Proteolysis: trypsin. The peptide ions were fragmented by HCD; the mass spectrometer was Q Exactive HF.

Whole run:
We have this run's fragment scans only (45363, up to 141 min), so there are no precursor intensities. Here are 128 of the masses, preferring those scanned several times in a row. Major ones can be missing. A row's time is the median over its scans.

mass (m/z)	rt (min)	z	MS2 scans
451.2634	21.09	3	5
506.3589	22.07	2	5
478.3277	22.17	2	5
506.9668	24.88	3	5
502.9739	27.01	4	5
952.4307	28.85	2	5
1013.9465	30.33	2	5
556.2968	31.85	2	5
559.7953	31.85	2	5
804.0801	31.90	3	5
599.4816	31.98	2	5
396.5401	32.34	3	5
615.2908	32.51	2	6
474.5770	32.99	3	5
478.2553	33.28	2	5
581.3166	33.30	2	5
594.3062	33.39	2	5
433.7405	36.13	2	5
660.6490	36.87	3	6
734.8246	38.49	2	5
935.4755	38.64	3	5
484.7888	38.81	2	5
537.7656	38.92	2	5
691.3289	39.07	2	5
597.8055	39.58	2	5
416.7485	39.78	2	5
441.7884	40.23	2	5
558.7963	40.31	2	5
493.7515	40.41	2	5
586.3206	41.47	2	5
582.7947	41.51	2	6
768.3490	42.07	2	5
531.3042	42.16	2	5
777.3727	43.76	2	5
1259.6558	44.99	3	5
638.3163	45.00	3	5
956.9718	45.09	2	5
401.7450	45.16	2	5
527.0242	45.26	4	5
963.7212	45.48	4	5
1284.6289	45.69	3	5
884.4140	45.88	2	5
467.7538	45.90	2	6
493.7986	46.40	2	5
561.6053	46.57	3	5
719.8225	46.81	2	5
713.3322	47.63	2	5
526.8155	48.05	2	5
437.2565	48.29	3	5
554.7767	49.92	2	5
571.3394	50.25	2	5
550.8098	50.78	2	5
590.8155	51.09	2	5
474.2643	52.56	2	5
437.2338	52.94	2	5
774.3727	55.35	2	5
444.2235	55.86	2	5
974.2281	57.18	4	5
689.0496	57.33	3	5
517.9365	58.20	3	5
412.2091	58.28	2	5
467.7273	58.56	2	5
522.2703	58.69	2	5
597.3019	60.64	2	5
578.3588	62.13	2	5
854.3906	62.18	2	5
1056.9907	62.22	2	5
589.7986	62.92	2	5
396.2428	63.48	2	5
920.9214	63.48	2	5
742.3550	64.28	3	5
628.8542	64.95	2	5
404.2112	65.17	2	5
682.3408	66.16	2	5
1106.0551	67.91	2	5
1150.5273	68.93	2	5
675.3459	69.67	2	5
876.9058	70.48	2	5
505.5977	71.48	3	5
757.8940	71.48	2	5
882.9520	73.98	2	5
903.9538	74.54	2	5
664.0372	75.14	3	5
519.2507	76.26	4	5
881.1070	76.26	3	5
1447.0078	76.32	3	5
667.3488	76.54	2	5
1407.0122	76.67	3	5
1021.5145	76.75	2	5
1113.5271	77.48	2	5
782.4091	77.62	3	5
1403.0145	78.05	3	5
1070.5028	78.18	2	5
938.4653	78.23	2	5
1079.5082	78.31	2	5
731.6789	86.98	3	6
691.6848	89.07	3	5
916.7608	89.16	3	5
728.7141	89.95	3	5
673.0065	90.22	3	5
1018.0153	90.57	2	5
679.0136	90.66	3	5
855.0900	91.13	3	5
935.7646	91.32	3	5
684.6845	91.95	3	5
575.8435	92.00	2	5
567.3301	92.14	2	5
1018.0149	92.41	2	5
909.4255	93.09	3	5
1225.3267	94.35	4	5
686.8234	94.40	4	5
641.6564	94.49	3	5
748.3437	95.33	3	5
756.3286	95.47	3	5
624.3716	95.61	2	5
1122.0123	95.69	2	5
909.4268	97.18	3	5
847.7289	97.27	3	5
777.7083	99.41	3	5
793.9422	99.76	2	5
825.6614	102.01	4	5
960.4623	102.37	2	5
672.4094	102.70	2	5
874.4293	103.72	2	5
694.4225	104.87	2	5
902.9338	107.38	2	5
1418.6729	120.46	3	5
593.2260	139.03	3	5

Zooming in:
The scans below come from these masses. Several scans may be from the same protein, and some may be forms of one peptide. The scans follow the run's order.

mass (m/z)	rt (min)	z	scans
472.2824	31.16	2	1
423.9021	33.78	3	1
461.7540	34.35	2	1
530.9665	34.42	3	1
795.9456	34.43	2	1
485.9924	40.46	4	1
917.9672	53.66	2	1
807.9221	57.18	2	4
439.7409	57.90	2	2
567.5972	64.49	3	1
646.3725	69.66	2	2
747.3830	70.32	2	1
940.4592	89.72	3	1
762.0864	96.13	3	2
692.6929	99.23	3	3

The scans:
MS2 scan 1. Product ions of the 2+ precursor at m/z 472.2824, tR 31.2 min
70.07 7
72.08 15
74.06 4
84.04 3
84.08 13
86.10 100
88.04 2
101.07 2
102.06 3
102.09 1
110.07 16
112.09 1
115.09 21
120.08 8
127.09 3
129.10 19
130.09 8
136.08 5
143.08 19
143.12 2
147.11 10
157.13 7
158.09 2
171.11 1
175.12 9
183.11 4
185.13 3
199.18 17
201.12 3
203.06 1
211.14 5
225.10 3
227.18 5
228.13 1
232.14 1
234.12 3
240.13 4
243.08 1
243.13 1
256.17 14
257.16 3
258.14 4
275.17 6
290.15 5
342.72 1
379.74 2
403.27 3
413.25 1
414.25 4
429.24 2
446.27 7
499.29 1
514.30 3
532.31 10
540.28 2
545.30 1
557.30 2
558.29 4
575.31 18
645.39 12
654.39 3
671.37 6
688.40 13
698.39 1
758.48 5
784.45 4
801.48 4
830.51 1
Matched peaks: 147.11 y1 | 275.17 y2 | 446.27 y3 | 575.31 y4 | 688.40 y5 | 801.48 y6 | 143.08 b2 | 256.17 b3 | 129.10 y1-H2O | 130.09 y1-NH3 | 257.16 y2-H2O | 258.14 y2-NH3 | 429.24 y3-NH3 | 557.30 y4-H2O | 558.29 y4-NH3 | 671.37 y5-NH3 | 784.45 y6-NH3 | 115.09 a2 | 157.13 int(AL-CO) | 185.13 int(AL) | 199.18 int(LI-CO) | 227.18 int(LI) | 243.13 int(IE) | 84.04 E-H2O immonium | 84.08 K-NH3 immonium | 86.10 L/I immonium | 101.07 Q immonium | 102.06 E immonium
Peptide matches: {"AALIEK[Carbamyl]QK": "45%", "AAILEK[Carbamyl]QK": "45%"}
Leucine and isoleucine cannot be told apart here.

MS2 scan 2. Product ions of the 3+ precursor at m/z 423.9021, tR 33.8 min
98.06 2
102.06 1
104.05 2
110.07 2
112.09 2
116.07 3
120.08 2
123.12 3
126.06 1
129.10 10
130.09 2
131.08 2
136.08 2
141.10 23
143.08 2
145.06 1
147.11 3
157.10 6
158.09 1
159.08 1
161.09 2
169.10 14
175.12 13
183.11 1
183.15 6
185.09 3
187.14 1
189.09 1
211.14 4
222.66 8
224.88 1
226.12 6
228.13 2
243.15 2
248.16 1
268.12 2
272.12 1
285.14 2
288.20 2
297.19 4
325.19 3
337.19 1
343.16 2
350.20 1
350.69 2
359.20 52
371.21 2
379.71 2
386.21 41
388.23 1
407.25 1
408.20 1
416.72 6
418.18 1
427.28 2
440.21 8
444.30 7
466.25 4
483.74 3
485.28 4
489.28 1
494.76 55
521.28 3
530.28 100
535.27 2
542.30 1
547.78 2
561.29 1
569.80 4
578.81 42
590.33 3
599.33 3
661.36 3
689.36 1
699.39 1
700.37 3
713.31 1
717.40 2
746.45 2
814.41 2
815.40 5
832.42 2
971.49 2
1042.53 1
Matched peaks: 175.12 y1 | 288.20 y2 | 444.30 y3 | 222.66 y3^2 | 717.40 y6 | 359.20 y6^2 | 832.42 y7 | 416.72 y7^2 | 466.25 y8^2 | 494.76 y9^2 | 530.28 y10^2 | 578.81 y11^2 | 386.21 y11^3 | 211.14 b2 | 158.09 y1-NH3 | 427.28 y3-NH3 | 542.30 y4-NH3 | 599.33 y5-NH3 | 699.39 y6-H2O | 700.37 y6-NH3 | 350.20 y6-H2O^2 | 350.69 y6-NH3^2 | 814.41 y7-H2O | 815.40 y7-NH3 | 408.20 y7-NH3^2 | 971.49 y9-NH3 | 1042.53 y10-NH3 | 521.28 y10-H2O^2 | 569.80 y11-H2O^2 | 183.15 a2 | 129.10 int(GV-CO) | 131.08 int(TG-CO) | 141.10 int(PA-CO) | 157.10 int(GV) | 159.08 int(TG) | 169.10 int(PA) | 226.12 int(PAG) | 228.13 int(AGV) | 272.12 int(GVD) | 325.19 int(PAGV) | 343.16 int(AGVD) | 440.21 int(PAGVD) | 112.09 R-NH3 immonium
Peptide matches: {"IPAGVDTGDRIR": "99%"}

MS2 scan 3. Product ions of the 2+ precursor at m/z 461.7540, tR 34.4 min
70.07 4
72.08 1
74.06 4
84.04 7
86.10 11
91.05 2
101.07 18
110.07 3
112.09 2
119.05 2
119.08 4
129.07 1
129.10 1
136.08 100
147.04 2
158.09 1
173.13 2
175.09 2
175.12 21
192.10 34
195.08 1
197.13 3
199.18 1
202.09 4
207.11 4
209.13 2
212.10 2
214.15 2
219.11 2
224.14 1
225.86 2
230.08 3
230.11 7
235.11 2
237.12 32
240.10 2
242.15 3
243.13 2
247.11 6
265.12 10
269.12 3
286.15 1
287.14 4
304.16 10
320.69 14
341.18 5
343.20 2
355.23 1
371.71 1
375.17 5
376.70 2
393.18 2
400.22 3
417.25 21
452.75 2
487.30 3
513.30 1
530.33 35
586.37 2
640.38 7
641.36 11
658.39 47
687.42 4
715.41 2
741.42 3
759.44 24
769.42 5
Matched peaks: 175.12 y1 | 304.16 y2 | 417.25 y3 | 530.33 y4 | 759.44 y7 | 235.11 b2 | 393.18 b4 | 158.09 y1-NH3 | 286.15 y2-H2O | 287.14 y2-NH3 | 400.22 y3-NH3 | 513.30 y4-NH3 | 741.42 y7-H2O | 371.71 y7-NH3^2 | 375.17 b4-H2O | 207.11 a2 | 452.75 prec-H2O^2 | 212.10 int(AAS-H2O) | 230.11 int(AAS) | 243.13 int(IE) | 343.20 int(AASL) | 84.04 E-H2O immonium | 86.10 L/I immonium | 112.09 R-NH3 immonium | 136.08 Y immonium
Peptide matches: {"YAASLIER": "99%"}

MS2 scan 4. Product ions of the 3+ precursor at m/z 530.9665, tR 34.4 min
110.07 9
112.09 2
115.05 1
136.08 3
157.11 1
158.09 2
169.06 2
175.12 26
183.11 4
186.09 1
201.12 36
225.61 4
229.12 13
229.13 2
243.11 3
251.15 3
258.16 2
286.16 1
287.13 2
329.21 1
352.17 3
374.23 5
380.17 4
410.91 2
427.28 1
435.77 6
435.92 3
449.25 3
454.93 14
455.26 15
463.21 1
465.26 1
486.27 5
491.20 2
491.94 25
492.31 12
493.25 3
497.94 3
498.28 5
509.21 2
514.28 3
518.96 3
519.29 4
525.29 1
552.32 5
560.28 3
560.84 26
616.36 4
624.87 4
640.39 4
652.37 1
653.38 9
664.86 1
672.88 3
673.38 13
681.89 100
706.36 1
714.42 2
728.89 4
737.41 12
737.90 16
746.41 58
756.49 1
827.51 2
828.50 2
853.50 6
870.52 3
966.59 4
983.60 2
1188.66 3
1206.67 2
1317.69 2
Matched peaks: 175.12 y1 | 329.21 y5^2 | 756.49 y6 | 870.52 y7 | 435.77 y7^2 | 983.60 y8 | 492.31 y8^2 | 560.84 y9^2 | 624.87 y10^2 | 653.38 y11^2 | 435.92 y11^3 | 681.89 y12^2 | 454.93 y12^3 | 746.41 y13^2 | 497.94 y13^3 | 229.12 b2 | 157.11 y1-H2O | 158.09 y1-NH3 | 427.28 y3-NH3 | 640.39 y5-NH3 | 853.50 y7-NH3 | 966.59 y8-NH3 | 552.32 y9-NH3^2 | 616.36 y10-NH3^2 | 673.38 y12-NH3^2 | 737.41 y13-H2O^2 | 737.90 y13-NH3^2 | 201.12 a2 | 525.29 prec-NH3^3 | 115.05 int(GG) | 186.09 int(GQ) | 243.11 int(GGQ) | 251.15 int(HL) | 380.17 int(GGQH) | 493.25 int(QHLN) | 110.07 H immonium | 112.09 R-NH3 immonium | 455.26 y12^3 isotope | 498.28 y13^3 isotope
Peptide matches: {"VEGGQHLNVNVLRR": "99%"}

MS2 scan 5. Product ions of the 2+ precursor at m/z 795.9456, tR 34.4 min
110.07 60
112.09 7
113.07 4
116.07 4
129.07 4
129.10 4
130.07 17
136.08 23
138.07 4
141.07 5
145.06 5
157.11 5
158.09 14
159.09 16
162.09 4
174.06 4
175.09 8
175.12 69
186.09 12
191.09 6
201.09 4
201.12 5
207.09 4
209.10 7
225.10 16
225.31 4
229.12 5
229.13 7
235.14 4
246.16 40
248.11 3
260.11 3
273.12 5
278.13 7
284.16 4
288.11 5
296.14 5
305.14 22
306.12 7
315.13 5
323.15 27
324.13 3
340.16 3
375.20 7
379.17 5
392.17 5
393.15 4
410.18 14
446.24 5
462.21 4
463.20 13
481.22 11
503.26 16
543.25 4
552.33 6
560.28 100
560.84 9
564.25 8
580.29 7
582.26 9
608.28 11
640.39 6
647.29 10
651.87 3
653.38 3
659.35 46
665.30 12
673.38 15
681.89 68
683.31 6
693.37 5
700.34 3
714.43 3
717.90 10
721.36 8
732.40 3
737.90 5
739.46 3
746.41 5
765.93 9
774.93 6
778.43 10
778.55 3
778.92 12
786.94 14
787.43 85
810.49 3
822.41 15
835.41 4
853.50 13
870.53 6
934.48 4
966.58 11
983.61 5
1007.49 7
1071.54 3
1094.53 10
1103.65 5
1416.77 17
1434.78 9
The same neutral mass as scan 4, at another charge and at about the same time. Shared peaks include that scan's b2, y1, y7, y8, y9^2, y11^2, y12^2 and y13^2.
Matched peaks: 175.12 y1 | 870.53 y7 | 983.61 y8 | 560.84 y9^2 | 653.38 y11^2 | 681.89 y12^2 | 746.41 y13^2 | 229.12 b2 | 608.28 b6 | 721.36 b7 | 835.41 b8 | 934.48 b9 | 1416.77 b13 | 157.11 y1-H2O | 158.09 y1-NH3 | 640.39 y5-NH3 | 739.46 y6-NH3 | 853.50 y7-NH3 | 966.58 y8-NH3 | 1103.65 y9-NH3 | 552.33 y9-NH3^2 | 673.38 y12-NH3^2 | 737.90 y13-NH3^2 | 201.12 a2 | 580.29 a6 | 693.37 a7 | 786.94 prec-H2O^2 | 787.43 prec-NH3^2 | 323.15 int(GQH) | 110.07 H immonium | 112.09 R-NH3 immonium
Peptide matches: {"VEGGQHLNVNVLRR": "99%"}

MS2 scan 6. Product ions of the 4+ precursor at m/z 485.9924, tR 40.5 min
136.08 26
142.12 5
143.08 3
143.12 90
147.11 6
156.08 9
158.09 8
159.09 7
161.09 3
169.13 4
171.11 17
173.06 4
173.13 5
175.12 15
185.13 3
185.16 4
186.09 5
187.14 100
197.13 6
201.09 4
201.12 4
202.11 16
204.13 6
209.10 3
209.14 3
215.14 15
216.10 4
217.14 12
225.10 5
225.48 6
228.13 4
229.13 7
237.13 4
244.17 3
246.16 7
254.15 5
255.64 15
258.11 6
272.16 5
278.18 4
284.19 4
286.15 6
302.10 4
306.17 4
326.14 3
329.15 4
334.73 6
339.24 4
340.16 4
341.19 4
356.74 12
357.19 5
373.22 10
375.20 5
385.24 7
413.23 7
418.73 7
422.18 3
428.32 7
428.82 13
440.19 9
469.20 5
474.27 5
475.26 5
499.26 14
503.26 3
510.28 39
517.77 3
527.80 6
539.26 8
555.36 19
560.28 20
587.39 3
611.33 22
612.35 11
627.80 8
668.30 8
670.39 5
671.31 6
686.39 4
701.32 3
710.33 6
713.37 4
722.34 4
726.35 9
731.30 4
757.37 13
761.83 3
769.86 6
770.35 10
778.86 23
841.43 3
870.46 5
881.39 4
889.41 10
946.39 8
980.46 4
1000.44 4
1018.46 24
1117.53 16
Matched peaks: 156.08 y1 | 413.23 y3 | 510.28 y4 | 255.64 y4^2 | 611.33 y5 | 306.17 y5^2 | 726.35 y6 | 889.41 y7 | 1018.46 y8 | 340.16 y8^3 | 1117.53 y9 | 627.80 y10^2 | 671.31 y11^2 | 778.86 y13^2 | 171.11 b2 | 272.16 b3 | 1000.44 y8-H2O | 769.86 y13-H2O^2 | 770.35 y13-NH3^2 | 254.15 b3-H2O | 517.77 b10-H2O^2 | 143.12 a2 | 244.17 a3 | 326.14 int(TSH) | 440.19 int(NTSH) | 136.08 Y immonium
Peptide matches: {"GITINTSHVEYDTPTRH": "99%"}

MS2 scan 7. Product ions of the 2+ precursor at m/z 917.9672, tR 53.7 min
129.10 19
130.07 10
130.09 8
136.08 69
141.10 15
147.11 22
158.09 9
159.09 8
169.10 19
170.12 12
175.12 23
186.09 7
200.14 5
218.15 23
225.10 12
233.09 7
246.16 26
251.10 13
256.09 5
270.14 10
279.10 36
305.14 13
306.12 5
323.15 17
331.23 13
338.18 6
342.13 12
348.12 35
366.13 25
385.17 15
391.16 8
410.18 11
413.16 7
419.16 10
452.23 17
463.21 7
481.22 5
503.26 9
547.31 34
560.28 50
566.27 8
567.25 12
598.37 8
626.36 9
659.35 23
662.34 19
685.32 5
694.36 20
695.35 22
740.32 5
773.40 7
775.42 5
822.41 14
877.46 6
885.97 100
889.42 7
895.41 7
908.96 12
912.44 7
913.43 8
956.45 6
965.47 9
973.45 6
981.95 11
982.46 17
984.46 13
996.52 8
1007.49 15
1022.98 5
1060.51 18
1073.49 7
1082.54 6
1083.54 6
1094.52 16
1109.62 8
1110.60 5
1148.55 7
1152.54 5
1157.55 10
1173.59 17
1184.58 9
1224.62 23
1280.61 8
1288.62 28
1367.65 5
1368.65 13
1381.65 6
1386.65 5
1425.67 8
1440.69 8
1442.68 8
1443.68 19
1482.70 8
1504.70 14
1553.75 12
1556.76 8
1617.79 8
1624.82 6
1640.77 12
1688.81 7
Matched peaks: 147.11 y1 | 218.15 y2 | 331.23 y3 | 547.31 y5 | 662.34 y6 | 775.42 y7 | 503.26 y9^2 | 626.36 b6 | 773.40 b7 | 1060.51 b10 | 1173.59 b11 | 1288.62 b12 | 1504.70 b14 | 1617.79 b15 | 1688.81 b16 | 129.10 y1-H2O | 130.09 y1-NH3 | 200.14 y2-H2O | 996.52 b10-CH4SO | 1224.62 b12-CH4SO | 1440.69 b14-CH4SO | 1624.82 b16-CH4SO | 598.37 a6 | 885.97 prec-CH4SO^2 | 908.96 prec-H2O^2
Peptide matches: {"RGELGIM[Oxidation]GTELN[Deamidated]SELAK": "99%"}

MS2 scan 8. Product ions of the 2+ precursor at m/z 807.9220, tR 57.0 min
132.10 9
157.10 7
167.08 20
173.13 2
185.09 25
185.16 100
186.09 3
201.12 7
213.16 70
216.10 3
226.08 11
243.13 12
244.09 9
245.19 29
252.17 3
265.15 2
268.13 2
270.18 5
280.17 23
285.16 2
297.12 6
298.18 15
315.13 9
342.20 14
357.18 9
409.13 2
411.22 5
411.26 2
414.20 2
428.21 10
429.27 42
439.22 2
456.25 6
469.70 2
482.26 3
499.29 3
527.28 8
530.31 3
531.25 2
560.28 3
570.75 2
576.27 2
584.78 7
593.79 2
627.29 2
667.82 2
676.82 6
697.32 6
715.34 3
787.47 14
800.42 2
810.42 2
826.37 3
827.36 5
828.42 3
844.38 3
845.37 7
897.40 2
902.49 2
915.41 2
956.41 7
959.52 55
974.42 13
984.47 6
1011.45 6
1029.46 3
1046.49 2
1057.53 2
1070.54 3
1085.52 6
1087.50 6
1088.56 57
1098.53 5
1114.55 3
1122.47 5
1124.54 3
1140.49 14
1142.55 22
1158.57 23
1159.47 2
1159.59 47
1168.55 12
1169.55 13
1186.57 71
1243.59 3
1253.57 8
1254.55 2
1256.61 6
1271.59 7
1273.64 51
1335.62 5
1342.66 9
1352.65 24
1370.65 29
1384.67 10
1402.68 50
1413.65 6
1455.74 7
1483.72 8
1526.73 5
Matched peaks: 132.10 y1 | 245.19 y2 | 429.27 y4 | 530.31 y5 | 787.47 y7 | 902.49 y8 | 959.52 y9 | 1088.56 y10 | 1159.59 y11 | 1273.64 y12 | 1402.68 y13 | 213.16 b2 | 342.20 b3 | 456.25 b4 | 527.28 b5 | 984.47 b9 | 1085.52 b10 | 1186.57 b11 | 593.79 b11^2 | 1370.65 b13 | 411.26 y4-H2O | 1070.54 y10-H2O | 1256.61 y12-NH3 | 1384.67 y13-H2O | 439.22 b4-NH3 | 1168.55 b11-H2O | 1169.55 b11-NH3 | 584.78 b11-H2O^2 | 1352.65 b13-H2O | 676.82 b13-H2O^2 | 185.16 a2 | 499.29 a5 | 1057.53 a10 | 1342.66 a13 | 157.10 int(PS-CO) | 167.08 int(PS-H2O) | 173.13 int(SI-CO) | 185.09 int(PS) | 186.09 int(NA) | 201.12 int(SI) | 216.10 int(EN-CO) | 226.08 int(EN-H2O) | 243.13 int(LE) | 244.09 int(EN) | 280.17 int(PSI-H2O) | 297.12 int(ENA-H2O) | 298.18 int(PSI) | 315.13 int(ENA) | 357.18 int(LEN) | 428.21 int(LENA)
Peptide matches: {"VLENAEGDRTTPSII": "99%"}

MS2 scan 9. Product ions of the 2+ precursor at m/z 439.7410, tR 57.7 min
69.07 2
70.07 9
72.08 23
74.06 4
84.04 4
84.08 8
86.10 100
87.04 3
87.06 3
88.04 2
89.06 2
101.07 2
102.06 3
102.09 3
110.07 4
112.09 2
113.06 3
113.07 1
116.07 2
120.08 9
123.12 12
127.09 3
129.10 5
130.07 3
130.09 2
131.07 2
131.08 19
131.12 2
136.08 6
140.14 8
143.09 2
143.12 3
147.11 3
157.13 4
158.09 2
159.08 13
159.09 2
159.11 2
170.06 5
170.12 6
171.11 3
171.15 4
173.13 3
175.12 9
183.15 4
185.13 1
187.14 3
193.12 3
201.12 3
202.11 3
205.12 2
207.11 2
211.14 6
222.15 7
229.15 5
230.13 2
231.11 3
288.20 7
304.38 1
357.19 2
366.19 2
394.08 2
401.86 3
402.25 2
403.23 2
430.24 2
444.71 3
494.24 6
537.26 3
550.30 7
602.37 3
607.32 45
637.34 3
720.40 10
Matched peaks: 288.20 y2 | 403.23 y3 | 550.30 y4 | 607.32 y5 | 720.40 y6 | 159.08 b2 | 131.08 a2 | 143.12 int(IG-CO) | 157.13 int(AI-CO) | 171.11 int(IG) | 185.13 int(AI) | 86.10 L/I immonium | 88.04 D immonium | 112.09 R-NH3 immonium | 120.08 F immonium
Peptide matches: {"SAIGFDRL": "98%"}

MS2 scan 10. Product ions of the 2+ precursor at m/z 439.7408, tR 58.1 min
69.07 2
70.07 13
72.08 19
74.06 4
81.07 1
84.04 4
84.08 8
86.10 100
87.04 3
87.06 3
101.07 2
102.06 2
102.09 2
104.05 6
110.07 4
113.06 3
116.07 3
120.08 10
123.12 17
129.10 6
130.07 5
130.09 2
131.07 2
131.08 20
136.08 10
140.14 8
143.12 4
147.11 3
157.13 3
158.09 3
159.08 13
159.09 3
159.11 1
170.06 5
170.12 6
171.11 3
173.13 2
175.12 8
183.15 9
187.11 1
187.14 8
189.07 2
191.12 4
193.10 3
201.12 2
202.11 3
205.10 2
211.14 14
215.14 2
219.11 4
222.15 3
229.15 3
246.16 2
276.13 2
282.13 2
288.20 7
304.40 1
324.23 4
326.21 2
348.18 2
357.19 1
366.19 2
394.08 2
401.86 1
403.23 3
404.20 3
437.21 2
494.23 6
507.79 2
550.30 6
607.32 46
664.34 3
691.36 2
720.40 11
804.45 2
The same precursor as scan 9 and at about the same time. The peaks in common include scan 9's b2, y2, y3, y4, y5 and y6.
Matched peaks: 288.20 y2 | 403.23 y3 | 550.30 y4 | 607.32 y5 | 720.40 y6 | 159.08 b2 | 131.08 a2 | 143.12 int(IG-CO) | 171.11 int(IG) | 205.10 int(GF) | 86.10 L/I immonium | 120.08 F immonium
Peptide matches: {"SAIGFDRL": "98%"}

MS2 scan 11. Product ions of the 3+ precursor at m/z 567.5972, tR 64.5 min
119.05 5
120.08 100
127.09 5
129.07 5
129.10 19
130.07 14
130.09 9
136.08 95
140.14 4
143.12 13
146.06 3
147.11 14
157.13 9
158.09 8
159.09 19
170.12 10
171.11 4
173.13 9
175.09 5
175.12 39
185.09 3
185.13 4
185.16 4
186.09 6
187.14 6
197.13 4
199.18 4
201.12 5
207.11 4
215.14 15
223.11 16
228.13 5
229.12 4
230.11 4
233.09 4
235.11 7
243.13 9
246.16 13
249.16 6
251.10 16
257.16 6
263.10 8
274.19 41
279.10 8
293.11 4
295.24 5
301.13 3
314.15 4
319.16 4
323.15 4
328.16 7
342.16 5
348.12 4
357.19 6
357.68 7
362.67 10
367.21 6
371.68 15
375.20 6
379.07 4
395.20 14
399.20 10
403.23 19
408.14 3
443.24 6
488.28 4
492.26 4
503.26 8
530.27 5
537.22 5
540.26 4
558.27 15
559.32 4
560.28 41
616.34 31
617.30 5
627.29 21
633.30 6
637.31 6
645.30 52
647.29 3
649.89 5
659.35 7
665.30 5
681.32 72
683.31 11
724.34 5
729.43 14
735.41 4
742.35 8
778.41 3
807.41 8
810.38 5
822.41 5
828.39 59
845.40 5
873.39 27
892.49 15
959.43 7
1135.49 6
Matched peaks: 175.12 y1 | 274.19 y2 | 403.23 y3 | 959.43 y7 | 395.20 b4 | 558.27 b5 | 645.30 b6 | 742.35 b7 | 371.68 b7^2 | 158.09 y1-NH3 | 257.16 y2-NH3 | 540.26 b5-H2O | 627.29 b6-H2O | 314.15 b6-H2O^2 | 724.34 b7-H2O | 362.67 b7-H2O^2 | 367.21 a4 | 530.27 a5 | 617.30 a6 | 120.08 F immonium | 136.08 Y immonium
Peptide matches: {"SGLHYSPM[Oxidation]FDFEVR": "99%"}

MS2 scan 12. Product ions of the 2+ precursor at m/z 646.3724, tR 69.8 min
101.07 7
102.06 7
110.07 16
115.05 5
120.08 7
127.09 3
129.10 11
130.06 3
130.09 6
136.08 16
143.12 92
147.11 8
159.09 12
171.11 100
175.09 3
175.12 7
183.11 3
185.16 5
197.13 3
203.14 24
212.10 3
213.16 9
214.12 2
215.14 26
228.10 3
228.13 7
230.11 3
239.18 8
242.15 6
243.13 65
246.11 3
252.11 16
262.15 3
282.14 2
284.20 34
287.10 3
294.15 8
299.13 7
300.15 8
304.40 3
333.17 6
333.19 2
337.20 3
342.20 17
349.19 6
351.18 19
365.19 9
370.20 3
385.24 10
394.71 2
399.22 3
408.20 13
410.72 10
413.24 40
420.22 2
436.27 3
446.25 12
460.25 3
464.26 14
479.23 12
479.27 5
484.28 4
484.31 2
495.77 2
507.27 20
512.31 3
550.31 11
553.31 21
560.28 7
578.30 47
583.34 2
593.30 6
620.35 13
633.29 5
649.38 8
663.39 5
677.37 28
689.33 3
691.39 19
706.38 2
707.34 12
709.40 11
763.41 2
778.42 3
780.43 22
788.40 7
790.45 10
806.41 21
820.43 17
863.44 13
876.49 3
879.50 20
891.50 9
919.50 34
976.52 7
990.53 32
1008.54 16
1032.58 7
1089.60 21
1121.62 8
Matched peaks: 203.14 y2 | 553.31 y5 | 709.40 y7 | 780.43 y8 | 879.50 y9 | 1008.54 y10 | 1121.62 y11 | 171.11 b2 | 284.20 b3 | 413.24 b4 | 512.31 b5 | 583.34 b6 | 876.49 b9 | 990.53 b10 | 495.77 b10^2 | 1089.60 b11 | 399.22 y4-NH3 | 763.41 y8-NH3 | 143.12 a2 | 385.24 a4 | 484.31 a5 | 228.13 int(VAG) | 282.14 int(EVA-H2O) | 294.15 int(GVH) | 300.15 int(EVA) | 342.20 int(VLE) | 351.18 int(VHN) | 365.19 int(AGVH) | 408.20 int(GVHN) | 464.26 int(HNVL) | 102.06 E immonium | 110.07 H immonium
Peptide matches: {"AVLEVAGVHNVLA": "99%"}

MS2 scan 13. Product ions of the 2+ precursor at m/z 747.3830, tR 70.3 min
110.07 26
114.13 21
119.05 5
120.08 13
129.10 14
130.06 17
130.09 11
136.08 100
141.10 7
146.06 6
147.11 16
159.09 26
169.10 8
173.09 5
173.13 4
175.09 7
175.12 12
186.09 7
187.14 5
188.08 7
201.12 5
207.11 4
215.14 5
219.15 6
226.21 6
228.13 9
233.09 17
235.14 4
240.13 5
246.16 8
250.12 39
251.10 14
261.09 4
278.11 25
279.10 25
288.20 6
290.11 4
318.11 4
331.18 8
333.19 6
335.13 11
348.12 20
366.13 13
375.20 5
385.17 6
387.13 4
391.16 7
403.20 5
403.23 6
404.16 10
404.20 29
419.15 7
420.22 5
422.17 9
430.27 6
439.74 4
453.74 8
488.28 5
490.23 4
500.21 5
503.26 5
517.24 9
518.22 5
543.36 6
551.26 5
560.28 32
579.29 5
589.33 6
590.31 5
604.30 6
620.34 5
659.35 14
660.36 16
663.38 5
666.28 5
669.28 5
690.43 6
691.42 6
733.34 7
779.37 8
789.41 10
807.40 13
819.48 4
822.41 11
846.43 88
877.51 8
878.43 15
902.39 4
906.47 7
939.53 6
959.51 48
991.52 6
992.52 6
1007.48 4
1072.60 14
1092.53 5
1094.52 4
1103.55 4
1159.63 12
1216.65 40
Matched peaks: 288.20 y2 | 488.28 y4 | 589.33 y5 | 660.36 y6 | 789.41 y7 | 846.43 y8 | 959.51 y9 | 1072.60 y10 | 1159.63 y11 | 1216.65 y12 | 278.11 b2 | 335.13 b3 | 422.17 b4 | 261.09 b2-NH3 | 318.11 b3-NH3 | 404.16 b4-H2O | 517.24 b5-H2O | 518.22 b5-NH3 | 250.12 a2 | 136.08 Y immonium
Peptide matches: {"NYGSLIGEATAERI": "99%"}

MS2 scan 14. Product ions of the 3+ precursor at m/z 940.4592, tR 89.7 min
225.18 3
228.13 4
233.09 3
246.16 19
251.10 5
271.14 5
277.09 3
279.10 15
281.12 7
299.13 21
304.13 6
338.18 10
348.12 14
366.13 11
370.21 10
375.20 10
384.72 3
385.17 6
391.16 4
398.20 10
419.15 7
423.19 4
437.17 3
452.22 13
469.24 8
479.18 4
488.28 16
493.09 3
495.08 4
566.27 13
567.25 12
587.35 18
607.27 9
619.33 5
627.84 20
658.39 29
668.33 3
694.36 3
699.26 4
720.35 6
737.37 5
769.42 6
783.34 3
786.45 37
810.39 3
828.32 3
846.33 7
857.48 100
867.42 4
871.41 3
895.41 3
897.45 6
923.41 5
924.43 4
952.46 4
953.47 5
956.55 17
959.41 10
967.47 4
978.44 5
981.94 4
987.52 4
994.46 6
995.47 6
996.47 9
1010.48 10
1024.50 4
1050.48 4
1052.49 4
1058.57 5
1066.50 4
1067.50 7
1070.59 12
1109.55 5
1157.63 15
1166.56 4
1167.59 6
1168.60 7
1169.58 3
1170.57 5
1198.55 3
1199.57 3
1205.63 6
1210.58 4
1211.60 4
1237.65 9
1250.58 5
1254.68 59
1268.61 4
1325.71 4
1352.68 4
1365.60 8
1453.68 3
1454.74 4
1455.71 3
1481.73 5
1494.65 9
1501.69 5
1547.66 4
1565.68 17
Matched peaks: nothing assigned
Peptide matches: no peptide assigned

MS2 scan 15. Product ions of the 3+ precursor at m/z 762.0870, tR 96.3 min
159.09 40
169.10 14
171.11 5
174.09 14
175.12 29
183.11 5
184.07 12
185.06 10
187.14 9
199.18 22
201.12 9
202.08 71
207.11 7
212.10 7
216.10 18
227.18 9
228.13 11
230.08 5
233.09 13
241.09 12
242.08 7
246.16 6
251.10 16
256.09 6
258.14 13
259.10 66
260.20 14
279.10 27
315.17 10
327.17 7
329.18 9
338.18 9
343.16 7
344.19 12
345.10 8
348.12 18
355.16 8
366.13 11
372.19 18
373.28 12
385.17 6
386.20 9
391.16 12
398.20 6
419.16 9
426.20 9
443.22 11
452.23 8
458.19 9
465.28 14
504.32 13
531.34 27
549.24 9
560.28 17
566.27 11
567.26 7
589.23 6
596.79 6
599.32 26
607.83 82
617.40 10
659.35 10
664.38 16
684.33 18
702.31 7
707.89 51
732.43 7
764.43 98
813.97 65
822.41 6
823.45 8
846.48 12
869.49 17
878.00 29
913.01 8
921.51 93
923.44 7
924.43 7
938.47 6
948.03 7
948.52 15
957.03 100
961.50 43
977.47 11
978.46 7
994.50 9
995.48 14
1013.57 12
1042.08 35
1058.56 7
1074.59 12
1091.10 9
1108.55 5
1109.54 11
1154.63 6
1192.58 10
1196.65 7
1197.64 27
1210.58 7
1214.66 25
Matched peaks: 175.12 y1 | 531.34 y4 | 1214.66 y10 | 607.83 y10^2 | 664.38 y11^2 | 707.89 y12^2 | 764.43 y13^2 | 813.97 y14^2 | 878.00 y15^2 | 921.51 y16^2 | 957.03 y17^2 | 1013.57 y18^2 | 1042.08 y19^2 | 202.08 b2 | 259.10 b3 | 372.19 b4 | 443.22 b5 | 1196.65 y10-H2O | 1197.64 y10-NH3 | 599.32 y10-NH3^2 | 869.49 y15-NH3^2 | 948.03 y17-H2O^2 | 948.52 y17-NH3^2 | 184.07 b2-H2O | 185.06 b2-NH3 | 241.09 b3-H2O | 242.08 b3-NH3 | 355.16 b4-NH3 | 426.20 b5-NH3 | 174.09 a2 | 344.19 a4 | 171.11 int(GL) | 183.11 int(IS-H2O) | 201.12 int(IS) | 216.10 int(SQ) | 228.13 int(QV) | 258.14 int(SGL) | 315.17 int(SQV) | 329.18 int(SGLA) | 343.16 int(QVD) | 386.20 int(ASQV) | 684.33 int(PPFQVD)
Peptide matches: {"NSGLASQVISIPPFQVDLSRR": "99%"}
Likely co-fragmented peptide: IITHPNFNGNTLDNDIMLIK, 3+, precursor 761.73. Ions: 227.18 b2 | 260.20 y2 | 373.28 y3 | 465.28 b4 | 504.32 y4 | 617.40 y5 | 732.43 y6 | 823.45 b7 | 846.48 y7 | 961.50 y8 | 1074.59 y9 | 1108.55 b10

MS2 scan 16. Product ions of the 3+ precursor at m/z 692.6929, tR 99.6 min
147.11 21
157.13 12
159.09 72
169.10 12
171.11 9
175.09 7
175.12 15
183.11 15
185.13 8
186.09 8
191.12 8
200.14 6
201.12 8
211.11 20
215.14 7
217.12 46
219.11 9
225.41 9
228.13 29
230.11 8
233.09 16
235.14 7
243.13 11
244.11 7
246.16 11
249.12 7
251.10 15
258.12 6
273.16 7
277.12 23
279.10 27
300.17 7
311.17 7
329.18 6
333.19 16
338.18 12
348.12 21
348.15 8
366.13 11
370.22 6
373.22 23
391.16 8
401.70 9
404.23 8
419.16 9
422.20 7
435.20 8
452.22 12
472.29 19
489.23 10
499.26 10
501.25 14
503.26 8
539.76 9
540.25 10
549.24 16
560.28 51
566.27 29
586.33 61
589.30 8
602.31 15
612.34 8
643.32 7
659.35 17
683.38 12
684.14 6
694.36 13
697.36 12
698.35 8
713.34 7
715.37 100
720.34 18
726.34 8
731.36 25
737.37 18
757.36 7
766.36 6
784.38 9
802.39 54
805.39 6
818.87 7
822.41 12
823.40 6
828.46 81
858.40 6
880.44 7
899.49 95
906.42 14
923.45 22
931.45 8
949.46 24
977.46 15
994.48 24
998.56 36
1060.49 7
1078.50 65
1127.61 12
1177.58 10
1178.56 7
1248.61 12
Matched peaks: 217.12 y2 | 373.22 y3 | 472.29 y4 | 586.33 y5 | 715.37 y6 | 828.46 y7 | 899.49 y8 | 998.56 y9 | 1127.61 y10 | 273.16 b3 | 489.23 b5 | 602.31 b6 | 731.36 b7 | 802.39 b8 | 401.70 b8^2 | 949.46 b9 | 1078.50 b10 | 539.76 b10^2 | 1177.58 b11 | 1248.61 b12 | 228.13 y4-NH3^2 | 697.36 y6-H2O | 698.35 y6-NH3 | 713.34 b7-H2O | 784.38 b8-H2O | 931.45 b9-H2O | 1060.49 b10-H2O | 157.13 int(AL-CO) | 171.11 int(VA) | 185.13 int(AL) | 191.12 int(AF-CO) | 215.14 int(EL-CO) | 219.11 int(AF) | 243.13 int(EL) | 249.12 int(FE-CO) | 277.12 int(FE) | 348.15 int(EAF) | 370.22 int(NVR) | 499.26 int(ENVR) | 540.25 b10^2 isotope
Peptide matches: {"SGKSELEAFEVALENVRPT": "99%"}

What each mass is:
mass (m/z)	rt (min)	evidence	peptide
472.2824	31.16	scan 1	AALIEK[Carbamyl]QK (I or L uncertain)
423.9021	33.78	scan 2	IPAGVDTGDRIR
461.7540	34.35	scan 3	YAASLIER
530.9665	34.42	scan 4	VEGGQHLNVNVLRR
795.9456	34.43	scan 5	VEGGQHLNVNVLRR
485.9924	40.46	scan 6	GITINTSHVEYDTPTRH
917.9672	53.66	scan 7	RGELGIM[Oxidation]GTELN[Deamidated]SELAK
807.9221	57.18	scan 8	VLENAEGDRTTPSII
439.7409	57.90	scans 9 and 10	SAIGFDRL
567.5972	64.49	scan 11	SGLHYSPM[Oxidation]FDFEVR
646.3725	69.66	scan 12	AVLEVAGVHNVLA
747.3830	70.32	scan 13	NYGSLIGEATAERI
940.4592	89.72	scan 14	no label
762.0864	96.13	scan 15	NSGLASQVISIPPFQVDLSRR
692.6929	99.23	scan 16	SGKSELEAFEVALENVRPT